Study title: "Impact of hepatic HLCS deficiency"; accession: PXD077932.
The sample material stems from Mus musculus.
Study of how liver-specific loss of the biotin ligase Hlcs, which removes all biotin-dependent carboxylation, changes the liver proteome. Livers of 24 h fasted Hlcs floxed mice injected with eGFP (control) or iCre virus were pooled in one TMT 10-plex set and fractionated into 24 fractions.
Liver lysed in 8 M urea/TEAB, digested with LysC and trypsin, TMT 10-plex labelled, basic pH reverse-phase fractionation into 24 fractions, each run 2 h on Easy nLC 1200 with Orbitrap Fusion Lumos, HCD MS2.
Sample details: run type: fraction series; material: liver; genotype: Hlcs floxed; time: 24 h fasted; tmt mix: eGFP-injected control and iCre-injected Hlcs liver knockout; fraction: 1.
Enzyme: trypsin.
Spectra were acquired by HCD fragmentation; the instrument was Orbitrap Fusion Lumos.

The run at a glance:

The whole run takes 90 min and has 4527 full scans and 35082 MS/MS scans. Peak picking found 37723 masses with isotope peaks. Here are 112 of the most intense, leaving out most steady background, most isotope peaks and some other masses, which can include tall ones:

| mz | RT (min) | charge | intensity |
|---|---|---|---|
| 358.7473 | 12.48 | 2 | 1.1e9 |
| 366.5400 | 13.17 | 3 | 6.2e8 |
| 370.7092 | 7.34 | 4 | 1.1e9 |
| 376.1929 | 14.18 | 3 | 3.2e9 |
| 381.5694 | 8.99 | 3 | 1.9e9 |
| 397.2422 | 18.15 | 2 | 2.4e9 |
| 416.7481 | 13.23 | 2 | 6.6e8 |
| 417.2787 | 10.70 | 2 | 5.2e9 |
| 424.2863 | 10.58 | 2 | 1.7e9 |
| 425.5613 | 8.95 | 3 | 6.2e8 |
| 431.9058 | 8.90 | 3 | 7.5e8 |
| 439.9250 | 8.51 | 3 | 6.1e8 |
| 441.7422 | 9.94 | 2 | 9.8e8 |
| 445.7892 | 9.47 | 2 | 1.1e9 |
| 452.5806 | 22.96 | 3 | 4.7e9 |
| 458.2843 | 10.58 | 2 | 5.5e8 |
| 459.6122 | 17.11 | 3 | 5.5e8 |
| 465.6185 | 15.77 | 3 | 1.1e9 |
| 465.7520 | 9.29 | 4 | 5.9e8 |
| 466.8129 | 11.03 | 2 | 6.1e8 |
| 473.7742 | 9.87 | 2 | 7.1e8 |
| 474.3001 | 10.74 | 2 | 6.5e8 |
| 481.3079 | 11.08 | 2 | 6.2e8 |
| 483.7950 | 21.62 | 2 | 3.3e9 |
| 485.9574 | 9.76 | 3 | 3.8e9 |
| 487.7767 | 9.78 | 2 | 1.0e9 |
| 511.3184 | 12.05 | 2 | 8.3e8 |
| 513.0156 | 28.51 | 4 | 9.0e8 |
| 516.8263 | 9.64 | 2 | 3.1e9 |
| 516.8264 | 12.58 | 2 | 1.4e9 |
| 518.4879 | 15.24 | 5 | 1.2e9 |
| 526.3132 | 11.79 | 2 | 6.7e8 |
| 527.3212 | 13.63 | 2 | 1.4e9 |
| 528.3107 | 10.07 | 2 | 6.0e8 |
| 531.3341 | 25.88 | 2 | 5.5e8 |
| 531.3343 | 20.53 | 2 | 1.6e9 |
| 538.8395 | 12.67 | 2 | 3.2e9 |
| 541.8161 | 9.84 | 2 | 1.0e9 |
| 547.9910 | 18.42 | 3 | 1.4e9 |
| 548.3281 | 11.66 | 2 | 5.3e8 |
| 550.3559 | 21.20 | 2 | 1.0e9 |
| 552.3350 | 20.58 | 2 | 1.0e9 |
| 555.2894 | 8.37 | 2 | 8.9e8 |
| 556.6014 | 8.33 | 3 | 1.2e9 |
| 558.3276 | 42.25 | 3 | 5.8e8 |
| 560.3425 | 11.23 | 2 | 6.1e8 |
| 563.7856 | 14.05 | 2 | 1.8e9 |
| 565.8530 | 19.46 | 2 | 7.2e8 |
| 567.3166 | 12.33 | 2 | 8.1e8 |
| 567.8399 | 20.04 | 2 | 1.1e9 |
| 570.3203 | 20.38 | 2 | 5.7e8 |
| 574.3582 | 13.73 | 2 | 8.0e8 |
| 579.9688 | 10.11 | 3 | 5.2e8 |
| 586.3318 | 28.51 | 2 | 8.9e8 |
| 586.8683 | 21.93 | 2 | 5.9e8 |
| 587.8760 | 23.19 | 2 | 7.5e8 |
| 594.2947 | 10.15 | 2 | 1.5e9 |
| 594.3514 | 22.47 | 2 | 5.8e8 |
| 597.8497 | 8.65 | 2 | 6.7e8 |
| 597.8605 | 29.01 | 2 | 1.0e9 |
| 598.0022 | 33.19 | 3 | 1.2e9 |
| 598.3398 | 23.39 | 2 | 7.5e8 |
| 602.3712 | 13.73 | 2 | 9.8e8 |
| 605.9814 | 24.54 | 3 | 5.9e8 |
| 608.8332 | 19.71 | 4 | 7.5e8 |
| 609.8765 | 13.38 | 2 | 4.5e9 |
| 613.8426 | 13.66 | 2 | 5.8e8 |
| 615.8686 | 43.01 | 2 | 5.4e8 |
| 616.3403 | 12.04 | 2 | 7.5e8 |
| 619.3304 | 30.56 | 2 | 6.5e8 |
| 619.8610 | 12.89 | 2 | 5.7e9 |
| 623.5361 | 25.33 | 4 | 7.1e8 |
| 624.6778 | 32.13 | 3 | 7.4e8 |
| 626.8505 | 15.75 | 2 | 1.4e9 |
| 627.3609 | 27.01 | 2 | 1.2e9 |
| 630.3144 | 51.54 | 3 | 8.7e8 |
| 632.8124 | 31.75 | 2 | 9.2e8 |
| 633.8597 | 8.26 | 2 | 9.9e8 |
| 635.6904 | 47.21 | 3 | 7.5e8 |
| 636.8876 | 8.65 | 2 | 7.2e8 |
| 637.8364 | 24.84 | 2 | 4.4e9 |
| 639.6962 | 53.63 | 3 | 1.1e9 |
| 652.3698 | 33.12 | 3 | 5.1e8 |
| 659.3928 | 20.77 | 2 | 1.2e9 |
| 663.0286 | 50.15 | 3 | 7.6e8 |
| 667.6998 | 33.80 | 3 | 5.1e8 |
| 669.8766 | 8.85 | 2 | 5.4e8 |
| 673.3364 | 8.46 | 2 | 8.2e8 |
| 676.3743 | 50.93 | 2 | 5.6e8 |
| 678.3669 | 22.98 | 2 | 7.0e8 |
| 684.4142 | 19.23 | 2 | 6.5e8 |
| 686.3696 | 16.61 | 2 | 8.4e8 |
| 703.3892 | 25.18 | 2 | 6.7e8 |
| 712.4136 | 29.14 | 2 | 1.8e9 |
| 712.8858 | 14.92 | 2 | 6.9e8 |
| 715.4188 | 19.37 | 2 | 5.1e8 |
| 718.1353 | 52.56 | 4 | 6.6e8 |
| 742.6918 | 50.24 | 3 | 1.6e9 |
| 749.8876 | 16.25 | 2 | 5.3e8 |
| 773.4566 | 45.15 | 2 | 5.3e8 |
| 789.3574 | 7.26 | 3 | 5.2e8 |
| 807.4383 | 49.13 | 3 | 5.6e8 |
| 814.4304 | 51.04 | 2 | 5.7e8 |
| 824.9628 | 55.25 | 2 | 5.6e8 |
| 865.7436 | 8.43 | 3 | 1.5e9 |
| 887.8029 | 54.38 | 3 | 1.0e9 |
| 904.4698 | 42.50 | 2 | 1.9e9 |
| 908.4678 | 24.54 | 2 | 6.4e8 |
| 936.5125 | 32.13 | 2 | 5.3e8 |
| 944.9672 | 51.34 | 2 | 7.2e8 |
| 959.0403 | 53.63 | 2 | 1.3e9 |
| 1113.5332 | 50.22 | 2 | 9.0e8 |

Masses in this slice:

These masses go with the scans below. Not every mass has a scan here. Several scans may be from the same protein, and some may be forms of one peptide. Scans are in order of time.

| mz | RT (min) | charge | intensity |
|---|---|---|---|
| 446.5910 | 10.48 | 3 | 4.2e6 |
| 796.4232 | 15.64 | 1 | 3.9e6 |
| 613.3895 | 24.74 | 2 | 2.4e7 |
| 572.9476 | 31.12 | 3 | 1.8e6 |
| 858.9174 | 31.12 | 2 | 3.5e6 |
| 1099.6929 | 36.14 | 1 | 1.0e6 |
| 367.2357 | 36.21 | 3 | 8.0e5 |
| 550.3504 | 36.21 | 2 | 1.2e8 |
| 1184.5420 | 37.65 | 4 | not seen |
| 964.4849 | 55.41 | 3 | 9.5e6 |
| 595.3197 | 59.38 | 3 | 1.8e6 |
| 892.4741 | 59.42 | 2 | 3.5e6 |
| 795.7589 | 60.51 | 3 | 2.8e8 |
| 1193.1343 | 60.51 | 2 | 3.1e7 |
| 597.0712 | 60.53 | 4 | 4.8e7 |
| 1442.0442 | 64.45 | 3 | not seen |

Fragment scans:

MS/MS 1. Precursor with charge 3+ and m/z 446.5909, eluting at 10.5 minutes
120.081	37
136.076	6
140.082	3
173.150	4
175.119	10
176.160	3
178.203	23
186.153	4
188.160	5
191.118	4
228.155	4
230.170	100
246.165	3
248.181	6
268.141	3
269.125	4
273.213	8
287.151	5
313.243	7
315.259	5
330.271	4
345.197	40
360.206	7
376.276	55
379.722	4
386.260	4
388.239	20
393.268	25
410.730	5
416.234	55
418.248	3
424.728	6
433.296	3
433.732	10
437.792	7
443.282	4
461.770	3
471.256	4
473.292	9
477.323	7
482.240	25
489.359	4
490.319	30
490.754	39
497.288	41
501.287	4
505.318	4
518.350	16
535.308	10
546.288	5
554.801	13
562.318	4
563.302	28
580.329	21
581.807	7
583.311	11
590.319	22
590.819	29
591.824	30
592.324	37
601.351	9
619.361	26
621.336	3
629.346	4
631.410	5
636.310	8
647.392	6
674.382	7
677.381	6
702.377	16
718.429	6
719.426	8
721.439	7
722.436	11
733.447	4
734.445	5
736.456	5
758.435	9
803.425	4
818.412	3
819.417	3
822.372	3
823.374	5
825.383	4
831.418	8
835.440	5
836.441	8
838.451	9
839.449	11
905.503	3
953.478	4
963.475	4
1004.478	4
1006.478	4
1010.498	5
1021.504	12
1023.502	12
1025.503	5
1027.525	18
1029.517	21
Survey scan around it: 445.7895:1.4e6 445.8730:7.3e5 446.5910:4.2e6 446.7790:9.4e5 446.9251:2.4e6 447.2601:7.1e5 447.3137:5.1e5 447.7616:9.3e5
Interpretation: (+229.16)-DAFRENK(+229.16)
Confidence: 99%
From: LYR motif-containing protein 4 (Lyrm4, Q8K215)
Marked peaks: immonium F at 120.081, cleaved tag at 230.170, b1 at 345.197, b4^2+ at 360.206, y1 at 376.276, y4-17^2+ at 379.722, y4^2+ at 388.239, b2 at 416.234, b5^2+ at 424.728, y5^2+ at 461.770, y2-17 at 473.292, y2 at 490.319, y6^2+ at 497.288, a3 at 535.308, b3 at 563.302, y3-18 at 601.351, y3 at 619.361, b4-17 at 702.377, y4-17 at 758.435, b5-17 at 831.418, y5-17 at 905.503

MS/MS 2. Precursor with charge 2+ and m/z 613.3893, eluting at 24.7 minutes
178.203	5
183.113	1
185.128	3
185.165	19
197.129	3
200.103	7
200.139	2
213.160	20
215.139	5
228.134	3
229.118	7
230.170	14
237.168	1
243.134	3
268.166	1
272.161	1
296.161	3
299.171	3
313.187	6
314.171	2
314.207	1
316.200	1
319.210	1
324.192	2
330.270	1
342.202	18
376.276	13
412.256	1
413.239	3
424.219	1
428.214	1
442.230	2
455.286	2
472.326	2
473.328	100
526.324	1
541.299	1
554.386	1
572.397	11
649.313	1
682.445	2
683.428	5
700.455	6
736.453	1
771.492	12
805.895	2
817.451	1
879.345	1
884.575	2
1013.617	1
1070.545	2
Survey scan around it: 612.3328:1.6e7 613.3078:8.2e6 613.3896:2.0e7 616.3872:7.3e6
Interpretation: LVEIAQVPK(+229.16)
Confidence: 99%
From: UTP--glucose-1-phosphate uridylyltransferase (Ugp2, Q91ZJ5)
Marked peaks: internal IA at 185.128, a2 at 185.165, internal VP at 197.129, internal AQ at 200.103, internal QV-28 at 200.139, b2 at 213.160, internal EI-28 at 215.139, internal QV at 228.134, internal VE at 229.118, cleaved tag at 230.170, internal EI at 243.134, internal EIA-18 at 296.161, internal AQV at 299.171, internal IAQ at 313.187, internal EIA at 314.171, a3 at 314.207, b3-18 at 324.192, b3 at 342.202, y1 at 376.276, internal IAQV at 412.256, internal VEIA at 413.239, internal EIAQ at 442.230, b4 at 455.286, y2 at 473.328, b5 at 526.324, y3-18 at 554.386, y3 at 572.397, y4-18 at 682.445, y4-17 at 683.428, y4 at 700.455, y5 at 771.492, y6 at 884.575, y7 at 1013.617

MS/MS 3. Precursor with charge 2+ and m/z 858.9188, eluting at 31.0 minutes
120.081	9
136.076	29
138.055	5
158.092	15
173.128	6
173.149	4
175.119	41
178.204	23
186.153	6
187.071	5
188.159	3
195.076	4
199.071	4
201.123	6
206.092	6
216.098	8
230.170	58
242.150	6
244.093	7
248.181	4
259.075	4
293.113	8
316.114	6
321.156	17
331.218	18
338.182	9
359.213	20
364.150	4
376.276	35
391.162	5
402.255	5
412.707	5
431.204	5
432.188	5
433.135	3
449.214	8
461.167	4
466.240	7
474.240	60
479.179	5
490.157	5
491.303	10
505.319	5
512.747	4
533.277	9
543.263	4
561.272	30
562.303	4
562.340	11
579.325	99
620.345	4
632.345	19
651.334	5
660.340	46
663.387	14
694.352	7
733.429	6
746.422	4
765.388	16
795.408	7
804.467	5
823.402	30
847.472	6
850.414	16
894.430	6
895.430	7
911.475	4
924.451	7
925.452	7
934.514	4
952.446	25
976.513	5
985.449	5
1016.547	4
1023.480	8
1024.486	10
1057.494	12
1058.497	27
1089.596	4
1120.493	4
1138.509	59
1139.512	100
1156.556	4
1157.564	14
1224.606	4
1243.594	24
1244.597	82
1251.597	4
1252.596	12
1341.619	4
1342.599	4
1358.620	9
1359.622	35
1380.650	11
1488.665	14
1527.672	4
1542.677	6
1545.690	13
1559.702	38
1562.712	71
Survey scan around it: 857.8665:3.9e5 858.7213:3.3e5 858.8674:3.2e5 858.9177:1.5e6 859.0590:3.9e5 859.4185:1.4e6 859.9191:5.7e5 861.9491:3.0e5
Interpretation: (+229.16)-EDSVYEADLQYR
Confidence: 99%
From: Integrin alpha-1 (Itga1, Q3V3R4)
Marked peaks: immonium Y at 136.076, y1-17 at 158.092, y1 at 175.119, internal AD at 187.071, cleaved tag at 230.170, internal LQ at 242.150, internal YE at 293.113, internal EAD at 316.114, y2-17 at 321.156, a1 at 331.218, y2 at 338.182, b1 at 359.213, internal YEA at 364.150, y3-17 at 449.214, y3 at 466.240, b2 at 474.240, internal YEAD at 479.179, a3 at 533.277, b3-18 at 543.263, b3 at 561.272, y4-17 at 562.303, y4 at 579.325, a4 at 632.345, b4 at 660.340, y5 at 694.352, y6 at 765.388, a5 at 795.408, b5 at 823.402, y7 at 894.430, a6 at 924.451, a6 iso1 at 925.452, b6 at 952.446, b7 at 1023.480, b7 iso1 at 1024.486, y8 at 1057.494, b8-18 at 1120.493, b8 at 1138.509, y9 at 1156.556, y10 at 1243.594, b9 at 1251.597, y11 at 1358.620

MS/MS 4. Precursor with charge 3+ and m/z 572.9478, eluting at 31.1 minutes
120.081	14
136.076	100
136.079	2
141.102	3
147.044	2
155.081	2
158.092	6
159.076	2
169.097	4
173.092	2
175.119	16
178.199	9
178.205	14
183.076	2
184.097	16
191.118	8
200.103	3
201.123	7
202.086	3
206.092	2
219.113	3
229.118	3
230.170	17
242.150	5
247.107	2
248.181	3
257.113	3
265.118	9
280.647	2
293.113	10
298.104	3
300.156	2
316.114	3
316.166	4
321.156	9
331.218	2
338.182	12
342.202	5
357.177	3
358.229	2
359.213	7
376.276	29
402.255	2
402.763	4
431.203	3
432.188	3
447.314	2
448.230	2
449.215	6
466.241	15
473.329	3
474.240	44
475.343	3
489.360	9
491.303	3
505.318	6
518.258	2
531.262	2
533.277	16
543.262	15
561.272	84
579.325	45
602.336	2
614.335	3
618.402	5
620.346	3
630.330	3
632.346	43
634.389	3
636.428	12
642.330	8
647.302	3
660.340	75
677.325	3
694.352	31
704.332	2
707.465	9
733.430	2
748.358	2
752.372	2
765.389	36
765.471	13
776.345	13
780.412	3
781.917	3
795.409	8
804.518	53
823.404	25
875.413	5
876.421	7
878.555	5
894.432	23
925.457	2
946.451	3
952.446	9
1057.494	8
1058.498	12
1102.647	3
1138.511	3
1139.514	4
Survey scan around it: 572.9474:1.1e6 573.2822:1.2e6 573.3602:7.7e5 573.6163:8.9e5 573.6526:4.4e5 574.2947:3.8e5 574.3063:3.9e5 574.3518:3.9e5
The same neutral mass as scan 3, at another charge and at about the same time. The peaks in common include scan 3's y1, y2, y3, y4, y5, y6, y7 and y8.
Interpretation: (+229.16)-EDSVYEADLQYR
Confidence: 99%
From: Integrin alpha-1 (Itga1, Q3V3R4)
Marked peaks: immonium Y at 136.076, y1-17 at 158.092, y1 at 175.119, internal DL-28 at 201.123, internal DL at 229.118, cleaved tag at 230.170, internal LQ at 242.150, internal YE-28 at 265.118, internal YE at 293.113, internal EAD-18 at 298.104, internal ADL at 300.156, internal EAD at 316.114, y2-17 at 321.156, a1 at 331.218, y2 at 338.182, internal DLQ at 357.177, b1 at 359.213, y3-18 at 448.230, y3-17 at 449.215, y3 at 466.241, b2 at 474.240, a3 at 533.277, b3-18 at 543.262, b3 at 561.272, y4 at 579.325, a4 at 632.346, b4-18 at 642.330, b4 at 660.340, y5-17 at 677.325, y5 at 694.352, y6-17 at 748.358, y6 at 765.389, a5 at 795.409, b5 at 823.404, y7-18 at 876.421, y7 at 894.432, b6 at 952.446, y8 at 1057.494, b8 at 1138.511, b8 iso1 at 1139.514

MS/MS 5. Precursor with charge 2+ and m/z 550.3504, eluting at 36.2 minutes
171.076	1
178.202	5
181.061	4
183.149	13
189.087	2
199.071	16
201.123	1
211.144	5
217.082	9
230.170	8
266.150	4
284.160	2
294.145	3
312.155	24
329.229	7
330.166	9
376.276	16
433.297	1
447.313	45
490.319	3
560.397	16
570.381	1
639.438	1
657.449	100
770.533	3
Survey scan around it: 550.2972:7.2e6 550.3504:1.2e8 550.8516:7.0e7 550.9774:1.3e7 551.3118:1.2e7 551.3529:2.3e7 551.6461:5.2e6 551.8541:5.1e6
Interpretation: ESLLPIAK(+229.16)
Confidence: 99%
From: UTP--glucose-1-phosphate uridylyltransferase (Ugp2, Q91ZJ5)
Marked peaks: internal LP-28 at 183.149, a2 at 189.087, b2-18 at 199.071, internal SL at 201.123, internal LP at 211.144, b2 at 217.082, cleaved tag at 230.170, b3-18 at 312.155, y4^2+ at 329.229, b3 at 330.166, y1 at 376.276, y2 at 447.313, y3 at 560.397, y4-18 at 639.438, y4 at 657.449, y5 at 770.533

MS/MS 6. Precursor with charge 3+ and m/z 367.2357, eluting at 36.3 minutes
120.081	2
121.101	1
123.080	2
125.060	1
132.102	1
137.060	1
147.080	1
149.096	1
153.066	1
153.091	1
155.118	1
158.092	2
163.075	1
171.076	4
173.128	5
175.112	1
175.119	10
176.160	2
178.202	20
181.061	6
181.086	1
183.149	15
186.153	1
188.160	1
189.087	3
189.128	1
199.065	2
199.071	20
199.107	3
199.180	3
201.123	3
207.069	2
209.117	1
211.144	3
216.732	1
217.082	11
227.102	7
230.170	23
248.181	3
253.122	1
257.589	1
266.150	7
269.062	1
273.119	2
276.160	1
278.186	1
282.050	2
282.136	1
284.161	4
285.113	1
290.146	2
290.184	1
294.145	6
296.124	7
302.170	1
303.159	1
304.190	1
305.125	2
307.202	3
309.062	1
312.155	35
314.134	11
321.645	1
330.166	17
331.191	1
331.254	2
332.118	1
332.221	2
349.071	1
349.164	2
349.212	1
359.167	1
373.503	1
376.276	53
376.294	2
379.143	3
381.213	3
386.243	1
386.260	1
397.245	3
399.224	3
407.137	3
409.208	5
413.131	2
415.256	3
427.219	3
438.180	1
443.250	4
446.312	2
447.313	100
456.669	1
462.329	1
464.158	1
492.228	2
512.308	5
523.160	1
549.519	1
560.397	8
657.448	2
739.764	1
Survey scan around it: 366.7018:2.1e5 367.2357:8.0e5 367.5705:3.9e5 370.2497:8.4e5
Same neutral mass as scan 5, in a different charge state and at about the same time. Recurring here: that scan's b2, b3, y1, y2, y3 and y4.
Interpretation: ESLLPIAK(+229.16)
Confidence: 99%
From: UTP--glucose-1-phosphate uridylyltransferase (Ugp2, Q91ZJ5)
Marked peaks: internal SL-28 at 173.128, internal LP-28 at 183.149, a2 at 189.087, b2-18 at 199.071, internal SL at 201.123, internal LP at 211.144, b2 at 217.082, cleaved tag at 230.170, a3 at 302.170, b3-18 at 312.155, b3 at 330.166, y1 at 376.276, a4 at 415.256, b4 at 443.250, y2 at 447.313, y3 at 560.397, y4 at 657.448

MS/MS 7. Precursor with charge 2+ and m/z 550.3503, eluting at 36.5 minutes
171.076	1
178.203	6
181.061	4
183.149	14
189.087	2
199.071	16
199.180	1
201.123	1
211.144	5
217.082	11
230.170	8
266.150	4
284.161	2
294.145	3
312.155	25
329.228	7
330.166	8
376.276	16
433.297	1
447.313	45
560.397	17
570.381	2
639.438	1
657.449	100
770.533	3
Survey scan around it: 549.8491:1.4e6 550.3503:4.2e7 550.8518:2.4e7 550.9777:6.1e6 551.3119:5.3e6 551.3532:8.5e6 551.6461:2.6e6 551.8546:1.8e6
Same precursor as scan 5 and at about the same time. The peaks in common include that scan's b2, b3, y1, y2, y3, y4, y4^2+ and y5.
Interpretation: ESLLPIAK(+229.16)
Confidence: 99%
From: UTP--glucose-1-phosphate uridylyltransferase (Ugp2, Q91ZJ5)
Marked peaks: internal LP-28 at 183.149, a2 at 189.087, b2-18 at 199.071, internal SL at 201.123, internal LP at 211.144, b2 at 217.082, cleaved tag at 230.170, b3-18 at 312.155, y4^2+ at 329.228, b3 at 330.166, y1 at 376.276, y2 at 447.313, y3 at 560.397, y4-18 at 639.438, y4 at 657.449, y5 at 770.533

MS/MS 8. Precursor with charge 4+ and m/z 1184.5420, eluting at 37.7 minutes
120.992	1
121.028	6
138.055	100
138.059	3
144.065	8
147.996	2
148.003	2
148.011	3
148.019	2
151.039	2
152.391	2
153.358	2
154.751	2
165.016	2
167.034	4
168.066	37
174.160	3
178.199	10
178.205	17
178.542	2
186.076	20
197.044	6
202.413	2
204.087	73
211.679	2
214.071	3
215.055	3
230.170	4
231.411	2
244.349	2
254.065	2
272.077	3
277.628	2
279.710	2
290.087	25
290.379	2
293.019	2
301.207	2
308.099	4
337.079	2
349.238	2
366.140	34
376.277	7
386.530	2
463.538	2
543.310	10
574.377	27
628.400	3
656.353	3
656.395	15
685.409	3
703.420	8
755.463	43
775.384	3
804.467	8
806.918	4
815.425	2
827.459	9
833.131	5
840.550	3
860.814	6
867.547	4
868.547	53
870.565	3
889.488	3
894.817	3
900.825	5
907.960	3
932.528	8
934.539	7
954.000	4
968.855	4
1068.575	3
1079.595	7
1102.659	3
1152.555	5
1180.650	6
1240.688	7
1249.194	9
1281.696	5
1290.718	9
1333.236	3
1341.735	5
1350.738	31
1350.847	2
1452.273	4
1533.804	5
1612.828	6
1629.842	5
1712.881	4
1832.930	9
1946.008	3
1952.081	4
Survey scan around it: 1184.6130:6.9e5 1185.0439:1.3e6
Interpretation: (+229.16)-ANQIVIPHN(+2236.76)TTFQTEPTK(+229.16) at M+1
Confidence: 90%
From: Integrin alpha-1 (Itga1, Q3V3R4)
Marked peaks: oxonium HexNAc fragment at 138.055, oxonium HexNAc fragment at 144.065, oxonium HexNAc-2H2O at 168.066, oxonium HexNAc-H2O at 186.076, oxonium HexNAc at 204.087, cleaved tag at 230.170, oxonium NeuGc-H2O at 290.087, b1 at 301.207, oxonium NeuGc at 308.099, oxonium HexHexNAc at 366.140, y1 at 376.277, b3 at 543.310, y3 at 574.377, a4 at 628.400, b4 at 656.395, y4-18 at 685.409, y4 at 703.420, b5 at 755.463, y5 at 804.467, y12-17^2+ at 806.918, y12^2+ at 815.425, Y0^3+ at 833.131, a6 at 840.550, b6 at 868.547, Y1^3+ at 900.825, y6 at 932.528, b15-17^2+ at 954.000, y7 at 1079.595, b8 at 1102.659, y8 at 1180.650, Y0^2+ at 1249.194, y9 at 1281.696, Y1^2+ at 1350.738, Y2^2+ at 1452.273, y12-17 at 1612.828, y12 at 1629.842

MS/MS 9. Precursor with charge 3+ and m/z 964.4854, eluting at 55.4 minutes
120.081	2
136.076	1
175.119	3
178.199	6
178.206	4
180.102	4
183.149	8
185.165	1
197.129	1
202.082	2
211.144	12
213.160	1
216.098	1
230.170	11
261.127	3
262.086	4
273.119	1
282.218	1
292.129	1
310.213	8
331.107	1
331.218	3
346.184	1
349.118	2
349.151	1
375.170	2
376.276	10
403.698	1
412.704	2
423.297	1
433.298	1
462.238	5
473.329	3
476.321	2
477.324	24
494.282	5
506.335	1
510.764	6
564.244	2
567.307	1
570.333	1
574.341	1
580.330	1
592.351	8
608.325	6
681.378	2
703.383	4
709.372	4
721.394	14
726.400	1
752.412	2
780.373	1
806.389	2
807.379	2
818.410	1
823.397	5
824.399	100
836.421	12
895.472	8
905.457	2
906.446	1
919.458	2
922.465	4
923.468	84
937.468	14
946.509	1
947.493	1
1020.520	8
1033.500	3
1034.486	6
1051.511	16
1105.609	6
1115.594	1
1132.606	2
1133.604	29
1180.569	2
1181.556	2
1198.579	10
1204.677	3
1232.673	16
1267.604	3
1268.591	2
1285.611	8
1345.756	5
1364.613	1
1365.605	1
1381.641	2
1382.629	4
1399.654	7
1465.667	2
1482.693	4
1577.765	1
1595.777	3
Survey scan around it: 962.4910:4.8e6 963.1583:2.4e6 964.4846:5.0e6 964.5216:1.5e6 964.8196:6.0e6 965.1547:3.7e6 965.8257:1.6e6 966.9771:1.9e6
Interpretation: (+229.16)-TYNTDVPLVLM(+15.99)NSFNTDEDTK(+229.16)
Confidence: 99%
From: UTP--glucose-1-phosphate uridylyltransferase (Ugp2, Q91ZJ5)
Marked peaks: immonium F at 120.081, immonium Y at 136.076, internal PL-28 at 183.149, internal LV-28 at 185.165, internal VP at 197.129, internal NS at 202.082, internal PL at 211.144, internal LV at 213.160, internal NT at 216.098, cleaved tag at 230.170, internal LM(+15.99) at 261.127, internal M(+15.99)N at 262.086, internal VPL at 310.213, internal M(+15.99)NS-18 at 331.107, b1 at 331.218, internal M(+15.99)NS at 349.118, internal NSF at 349.151, internal LM(+15.99)N at 375.170, y1 at 376.276, internal PLVL at 423.297, y2 at 477.324, b2 at 494.282, internal PLVLM(+15.99) at 570.333, y3-18 at 574.341, a3 at 580.330, y3 at 592.351, b3 at 608.325, a4 at 681.378, y4-18 at 703.383, b4 at 709.372, y4 at 721.394, b5-18 at 806.389, b5-17 at 807.379, y5-18 at 818.410, b5 at 824.399, y5 at 836.421, a6 at 895.472, b6-18 at 905.457, b6-17 at 906.446, y6-18 at 919.458, b6 at 923.468, y6 at 937.468, b7 at 1020.520, y7-18 at 1033.500, y7-17 at 1034.486, y7 at 1051.511, a8 at 1105.609, b8-18 at 1115.594, b8 at 1133.604, y8-18 at 1180.569, y8-17 at 1181.556, y8 at 1198.579, a9 at 1204.677, b9 at 1232.673, y9-18 at 1267.604, y9-17 at 1268.591, y9 at 1285.611, b10 at 1345.756, y10-18 at 1381.641, y10-17 at 1382.629, y10 at 1399.654, y11-64 at 1482.693, y12-64 at 1595.777

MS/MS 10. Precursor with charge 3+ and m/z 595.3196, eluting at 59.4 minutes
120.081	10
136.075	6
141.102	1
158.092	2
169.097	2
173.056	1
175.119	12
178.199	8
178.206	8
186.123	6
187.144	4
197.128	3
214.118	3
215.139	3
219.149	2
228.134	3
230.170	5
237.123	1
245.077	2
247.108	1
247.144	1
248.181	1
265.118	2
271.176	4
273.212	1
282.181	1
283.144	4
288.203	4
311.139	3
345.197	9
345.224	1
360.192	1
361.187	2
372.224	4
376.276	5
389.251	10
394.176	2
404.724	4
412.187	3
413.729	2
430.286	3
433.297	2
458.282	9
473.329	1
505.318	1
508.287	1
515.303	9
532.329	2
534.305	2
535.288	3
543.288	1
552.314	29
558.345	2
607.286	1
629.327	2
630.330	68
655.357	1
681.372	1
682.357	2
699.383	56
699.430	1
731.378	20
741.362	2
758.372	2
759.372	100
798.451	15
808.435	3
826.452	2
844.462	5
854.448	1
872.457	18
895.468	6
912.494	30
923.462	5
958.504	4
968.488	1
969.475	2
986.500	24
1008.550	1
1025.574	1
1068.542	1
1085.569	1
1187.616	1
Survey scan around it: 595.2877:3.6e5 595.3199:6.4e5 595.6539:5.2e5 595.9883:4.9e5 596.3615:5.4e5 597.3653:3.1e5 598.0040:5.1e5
Interpretation: (+229.16)-DIGDEINVFYTIR
Confidence: 99%
From: Integrin alpha-1 (Itga1, Q3V3R4)
Marked peaks: immonium F at 120.081, immonium Y at 136.075, y1-17 at 158.092, internal GD at 173.056, y1 at 175.119, y3-18^2+ at 186.123, internal TI-28 at 187.144, internal TI-18 at 197.128, internal NV at 214.118, internal TI at 215.139, internal VF-28 at 219.149, internal IN at 228.134, cleaved tag at 230.170, internal YT-28 at 237.123, internal DE at 245.077, internal YT-18 at 247.108, internal VF at 247.144, internal YT at 265.118, y2-17 at 271.176, internal FY-28 at 283.144, y2 at 288.203, internal FY at 311.139, b1 at 345.197, internal NVF at 361.187, y3-17 at 372.224, y3 at 389.251, internal FYT-18 at 394.176, internal FYT at 412.187, a2 at 430.286, b2 at 458.282, b3 at 515.303, y4-18 at 534.305, y4-17 at 535.288, y4 at 552.314, b4 at 630.330, y5-18 at 681.372, y5-17 at 682.357, y5 at 699.383, a5 at 731.378, b5-18 at 741.362, b5 at 759.372, y6 at 798.451, a6 at 844.462, b6-18 at 854.448, b6 at 872.457, y7-17 at 895.468, y7 at 912.494, a7 at 958.504, b7-18 at 968.488, b7-17 at 969.475, b7 at 986.500, y8-17 at 1008.550, y8 at 1025.574, b8-17 at 1068.542, b8 at 1085.569

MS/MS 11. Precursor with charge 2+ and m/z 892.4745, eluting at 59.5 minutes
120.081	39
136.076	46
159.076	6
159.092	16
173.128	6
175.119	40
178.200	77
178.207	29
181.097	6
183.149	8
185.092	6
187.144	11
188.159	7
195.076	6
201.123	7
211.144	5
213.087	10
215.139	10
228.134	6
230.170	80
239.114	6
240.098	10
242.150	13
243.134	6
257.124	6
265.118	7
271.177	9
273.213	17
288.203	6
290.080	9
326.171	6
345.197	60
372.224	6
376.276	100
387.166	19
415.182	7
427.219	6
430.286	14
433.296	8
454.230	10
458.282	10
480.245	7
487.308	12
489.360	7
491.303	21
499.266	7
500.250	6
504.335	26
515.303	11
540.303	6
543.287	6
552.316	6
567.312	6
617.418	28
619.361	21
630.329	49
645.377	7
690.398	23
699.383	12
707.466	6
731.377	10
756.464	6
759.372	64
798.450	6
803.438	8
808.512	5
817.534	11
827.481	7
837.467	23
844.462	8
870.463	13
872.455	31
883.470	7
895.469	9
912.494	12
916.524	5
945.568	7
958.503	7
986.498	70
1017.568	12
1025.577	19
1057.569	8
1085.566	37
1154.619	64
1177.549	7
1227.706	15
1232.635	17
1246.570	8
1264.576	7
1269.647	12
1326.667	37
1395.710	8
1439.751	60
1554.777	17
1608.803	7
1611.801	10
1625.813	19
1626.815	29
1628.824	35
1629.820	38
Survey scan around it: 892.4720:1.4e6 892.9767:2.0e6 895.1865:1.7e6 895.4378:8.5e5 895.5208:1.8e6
Same neutral mass as scan 10, in a different charge state and at about the same time. Recurring here: scan 10's b8, y1, y2, y4, y5, y6, y7 and y8.
Interpretation: (+229.16)-DIGDEINVFYTIR
Confidence: 99%
From: Integrin alpha-1 (Itga1, Q3V3R4)
Marked peaks: immonium F at 120.081, immonium Y at 136.076, y1 at 175.119, internal TI-28 at 187.144, internal TI at 215.139, internal IN at 228.134, cleaved tag at 230.170, internal EI at 243.134, internal YT at 265.118, y2-17 at 271.177, y2 at 288.203, b1 at 345.197, y3-17 at 372.224, internal IGDE at 415.182, a2 at 430.286, b2 at 458.282, a3 at 487.308, b3 at 515.303, y4 at 552.316, b4 at 630.329, y5 at 699.383, a5 at 731.377, b5 at 759.372, y6 at 798.450, a6 at 844.462, b6 at 872.455, precursor-18^2+ at 883.470, y7-17 at 895.469, y7 at 912.494, a7 at 958.503, b7 at 986.498, y8 at 1025.577, a8 at 1057.569, b8 at 1085.566, y9 at 1154.619, b9 at 1232.635, y10 at 1269.647, y11 at 1326.667, b10 at 1395.710, y12 at 1439.751

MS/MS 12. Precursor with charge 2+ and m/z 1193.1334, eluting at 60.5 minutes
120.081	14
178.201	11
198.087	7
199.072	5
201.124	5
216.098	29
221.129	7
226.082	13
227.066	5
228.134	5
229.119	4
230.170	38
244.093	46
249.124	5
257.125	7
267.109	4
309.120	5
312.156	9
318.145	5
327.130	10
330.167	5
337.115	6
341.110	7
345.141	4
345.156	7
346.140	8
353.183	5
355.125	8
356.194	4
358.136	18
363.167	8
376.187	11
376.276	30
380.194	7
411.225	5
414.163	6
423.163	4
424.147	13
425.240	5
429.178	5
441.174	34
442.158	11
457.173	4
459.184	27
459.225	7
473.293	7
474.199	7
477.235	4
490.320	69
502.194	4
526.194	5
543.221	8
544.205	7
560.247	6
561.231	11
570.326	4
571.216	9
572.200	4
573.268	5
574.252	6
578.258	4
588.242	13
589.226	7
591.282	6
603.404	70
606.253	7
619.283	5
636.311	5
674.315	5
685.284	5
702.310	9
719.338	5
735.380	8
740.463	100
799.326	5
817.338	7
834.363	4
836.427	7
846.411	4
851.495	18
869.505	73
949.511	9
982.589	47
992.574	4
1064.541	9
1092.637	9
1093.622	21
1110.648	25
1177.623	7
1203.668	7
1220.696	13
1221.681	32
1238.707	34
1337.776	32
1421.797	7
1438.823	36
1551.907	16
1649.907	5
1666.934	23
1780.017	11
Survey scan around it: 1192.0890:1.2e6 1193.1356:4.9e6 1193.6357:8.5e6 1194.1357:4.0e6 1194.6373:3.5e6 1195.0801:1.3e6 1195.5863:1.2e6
Interpretation: NENTFLDLTVQQIEHLNK(+229.16)
Confidence: 99%
From: UTP--glucose-1-phosphate uridylyltransferase (Ugp2, Q91ZJ5)
Marked peaks: immonium F at 120.081, internal TV at 201.124, a2 at 216.098, internal TF-28 at 221.129, b2-18 at 226.082, b2-17 at 227.066, internal VQ at 228.134, internal LD at 229.119, cleaved tag at 230.170, b2 at 244.093, internal TF at 249.124, internal QQ at 257.125, internal EH at 267.109, internal DLT-18 at 312.156, internal ENT-18 at 327.130, internal DLT at 330.167, b3-17 at 341.110, internal ENT at 345.141, internal NTF-18 at 345.156, internal VQQ at 356.194, b3 at 358.136, internal NTF at 363.167, internal FLD at 376.187, y1 at 376.276, internal IEH at 380.194, b4-18 at 441.174, b4-17 at 442.158, b4 at 459.184, y2-17 at 473.293, internal TFLD at 477.235, y2 at 490.320, a5 at 578.258, b5-18 at 588.242, b5-17 at 589.226, y3 at 603.404, b5 at 606.253, b6-17 at 702.310, b6 at 719.338, y4 at 740.463, b7-17 at 817.338, b7 at 834.363, y5-18 at 851.495, y5 at 869.505, y6 at 982.589, y7-18 at 1092.637, y7-17 at 1093.622, y7 at 1110.648, y8-18 at 1220.696, y8-17 at 1221.681, y8 at 1238.707, y9 at 1337.776, y10-17 at 1421.797, y10 at 1438.823, y11 at 1551.907, y12-17 at 1649.907, y12 at 1666.934, y13 at 1780.017

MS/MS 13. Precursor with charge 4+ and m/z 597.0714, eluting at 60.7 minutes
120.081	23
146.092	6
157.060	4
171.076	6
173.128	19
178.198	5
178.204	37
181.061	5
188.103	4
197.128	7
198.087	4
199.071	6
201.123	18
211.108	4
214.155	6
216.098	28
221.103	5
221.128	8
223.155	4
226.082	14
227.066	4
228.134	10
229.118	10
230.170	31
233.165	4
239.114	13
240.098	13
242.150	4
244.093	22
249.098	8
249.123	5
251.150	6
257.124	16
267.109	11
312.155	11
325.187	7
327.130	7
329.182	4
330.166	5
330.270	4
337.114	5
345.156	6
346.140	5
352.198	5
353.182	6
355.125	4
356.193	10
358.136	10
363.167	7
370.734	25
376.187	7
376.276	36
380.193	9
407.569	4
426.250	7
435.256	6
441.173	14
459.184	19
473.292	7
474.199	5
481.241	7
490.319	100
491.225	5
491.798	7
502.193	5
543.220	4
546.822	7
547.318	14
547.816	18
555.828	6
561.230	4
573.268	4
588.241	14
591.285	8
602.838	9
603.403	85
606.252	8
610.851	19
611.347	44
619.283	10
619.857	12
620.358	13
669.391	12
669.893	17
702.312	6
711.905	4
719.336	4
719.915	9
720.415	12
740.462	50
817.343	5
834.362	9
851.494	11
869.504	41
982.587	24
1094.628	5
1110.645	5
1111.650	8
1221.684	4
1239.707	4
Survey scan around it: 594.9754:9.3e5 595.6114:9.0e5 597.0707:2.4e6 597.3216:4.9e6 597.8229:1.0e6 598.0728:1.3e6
Same neutral mass as scan 12, in a different charge state and at about the same time. The peaks in common include that scan's b7, y1, y2, y3, y4, y5, y6 and y7.
Interpretation: NENTFLDLTVQQIEHLNK(+229.16)
Confidence: 99%
From: UTP--glucose-1-phosphate uridylyltransferase (Ugp2, Q91ZJ5)
Marked peaks: immonium F at 120.081, internal TV-28 at 173.128, internal TV at 201.123, internal QI-28 at 214.155, a2 at 216.098, internal TF-28 at 221.128, internal HL-28 at 223.155, b2-18 at 226.082, b2-17 at 227.066, internal VQ at 228.134, internal LD at 229.118, cleaved tag at 230.170, internal EH-28 at 239.114, internal QI at 242.150, b2 at 244.093, internal EH-18 at 249.098, internal TF at 249.123, internal HL at 251.150, internal QQ at 257.124, internal EH at 267.109, internal DLT-18 at 312.155, internal TVQ at 329.182, internal DLT at 330.166, internal NTF-18 at 345.156, internal VQQ at 356.193, b3 at 358.136, internal NTF at 363.167, y4^2+ at 370.734, internal FLD at 376.187, y1 at 376.276, internal IEH at 380.193, y5-18^2+ at 426.250, y5^2+ at 435.256, b4-18 at 441.173, b4 at 459.184, y2-17 at 473.292, y2 at 490.319, y6^2+ at 491.798, y7-18^2+ at 546.822, y7-17^2+ at 547.318, y7-17^2+ iso1 at 547.816, y7^2+ at 555.828, b5-18 at 588.241, y3 at 603.403, b5 at 606.252, y8-18^2+ at 610.851, y8-17^2+ at 611.347, y8^2+ at 619.857, y8^2+ iso1 at 620.358, y9^2+ at 669.391, y9^2+ iso1 at 669.893, b6-17 at 702.312, b6 at 719.336, y10^2+ at 719.915, y10^2+ iso1 at 720.415, y4 at 740.462, b7-17 at 817.343, b7 at 834.362, y5-18 at 851.494, y5 at 869.504, y6 at 982.587, y7 at 1110.645, y8-17 at 1221.684

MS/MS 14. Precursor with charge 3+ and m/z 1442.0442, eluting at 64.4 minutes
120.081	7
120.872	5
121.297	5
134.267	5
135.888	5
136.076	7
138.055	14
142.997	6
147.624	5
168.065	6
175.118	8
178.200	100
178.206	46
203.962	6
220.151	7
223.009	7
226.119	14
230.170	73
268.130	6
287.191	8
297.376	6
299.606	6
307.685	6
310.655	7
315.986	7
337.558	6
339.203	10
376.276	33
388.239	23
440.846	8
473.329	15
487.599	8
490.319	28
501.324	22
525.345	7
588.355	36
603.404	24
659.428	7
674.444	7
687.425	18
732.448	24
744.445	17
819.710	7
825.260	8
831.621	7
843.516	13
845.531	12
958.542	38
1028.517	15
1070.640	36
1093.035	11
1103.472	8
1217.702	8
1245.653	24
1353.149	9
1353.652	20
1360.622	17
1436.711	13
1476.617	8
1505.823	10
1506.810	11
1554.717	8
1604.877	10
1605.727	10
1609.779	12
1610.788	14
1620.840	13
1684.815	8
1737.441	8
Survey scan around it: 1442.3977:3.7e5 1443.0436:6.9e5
Interpretation: (+229.16)-GTISVGVDATDLFDRYDEEYEDVSGSGFPQIEINK(+229.16)
Confidence: 99%
From: DnaJ homolog subfamily C member 11 (Dnajc11, Q5U458)
Marked peaks: immonium F at 120.081, immonium Y at 136.076, internal PQ at 226.119, cleaved tag at 230.170, b1 at 287.191, internal PQI at 339.203, y1 at 376.276, b2 at 388.239, a3 at 473.329, y2 at 490.319, b3 at 501.324, b4 at 588.355, y3 at 603.404, a5 at 659.428, b5 at 687.425, y4 at 732.448, b6 at 744.445, b7 at 843.516, y5 at 845.531, b8 at 958.542, y7 at 1070.640, y8 at 1217.702, b11 at 1245.653, b22^2+ at 1360.622, y13 at 1604.877, b14 at 1620.840

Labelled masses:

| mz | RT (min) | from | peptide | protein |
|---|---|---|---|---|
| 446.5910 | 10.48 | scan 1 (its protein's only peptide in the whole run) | (+229.16)-DAFRENK(+229.16) | Lyrm4 (rests on one peptide) |
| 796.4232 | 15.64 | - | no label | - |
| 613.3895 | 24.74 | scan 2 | LVEIAQVPK(+229.16) | Ugp2 |
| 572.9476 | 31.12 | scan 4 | (+229.16)-EDSVYEADLQYR | Itga1 |
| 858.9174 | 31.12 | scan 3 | (+229.16)-EDSVYEADLQYR | Itga1 |
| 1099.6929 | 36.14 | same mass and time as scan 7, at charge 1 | ESLLPIAK(+229.16) | Ugp2 |
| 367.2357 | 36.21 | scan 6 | ESLLPIAK(+229.16) | Ugp2 |
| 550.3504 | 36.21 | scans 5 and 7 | ESLLPIAK(+229.16) | Ugp2 |
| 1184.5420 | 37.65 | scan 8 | (+229.16)-ANQIVIPHN(+2236.76)TTFQTEPTK(+229.16) at M+1 | Itga1 |
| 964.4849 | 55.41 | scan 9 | (+229.16)-TYNTDVPLVLM(+15.99)NSFNTDEDTK(+229.16) | Ugp2 |
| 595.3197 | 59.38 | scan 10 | (+229.16)-DIGDEINVFYTIR | Itga1 |
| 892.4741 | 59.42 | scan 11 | (+229.16)-DIGDEINVFYTIR | Itga1 |
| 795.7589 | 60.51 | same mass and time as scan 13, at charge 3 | NENTFLDLTVQQIEHLNK(+229.16) | Ugp2 |
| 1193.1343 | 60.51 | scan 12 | NENTFLDLTVQQIEHLNK(+229.16) | Ugp2 |
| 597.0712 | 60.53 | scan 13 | NENTFLDLTVQQIEHLNK(+229.16) | Ugp2 |
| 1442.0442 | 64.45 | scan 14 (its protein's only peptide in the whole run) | (+229.16)-GTISVGVDATDLFDRYDEEYEDVSGSGFPQIEINK(+229.16) | Dnajc11 (rests on one peptide) |

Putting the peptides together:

- Scans 2, 5, 6, 7, 9, 12 and 13: 4 peptides of UTP--glucose-1-phosphate uridylyltransferase (Ugp2, Q91ZJ5). These scans cover residues 134-172, 199-206 and 304-312 of its 508 residues.
- Scans 3, 4, 8, 10 and 11: 3 peptides of Integrin alpha-1 (Itga1, Q3V3R4). These scans cover residues 410-427, 711-722 and 977-989 of its 1179 residues.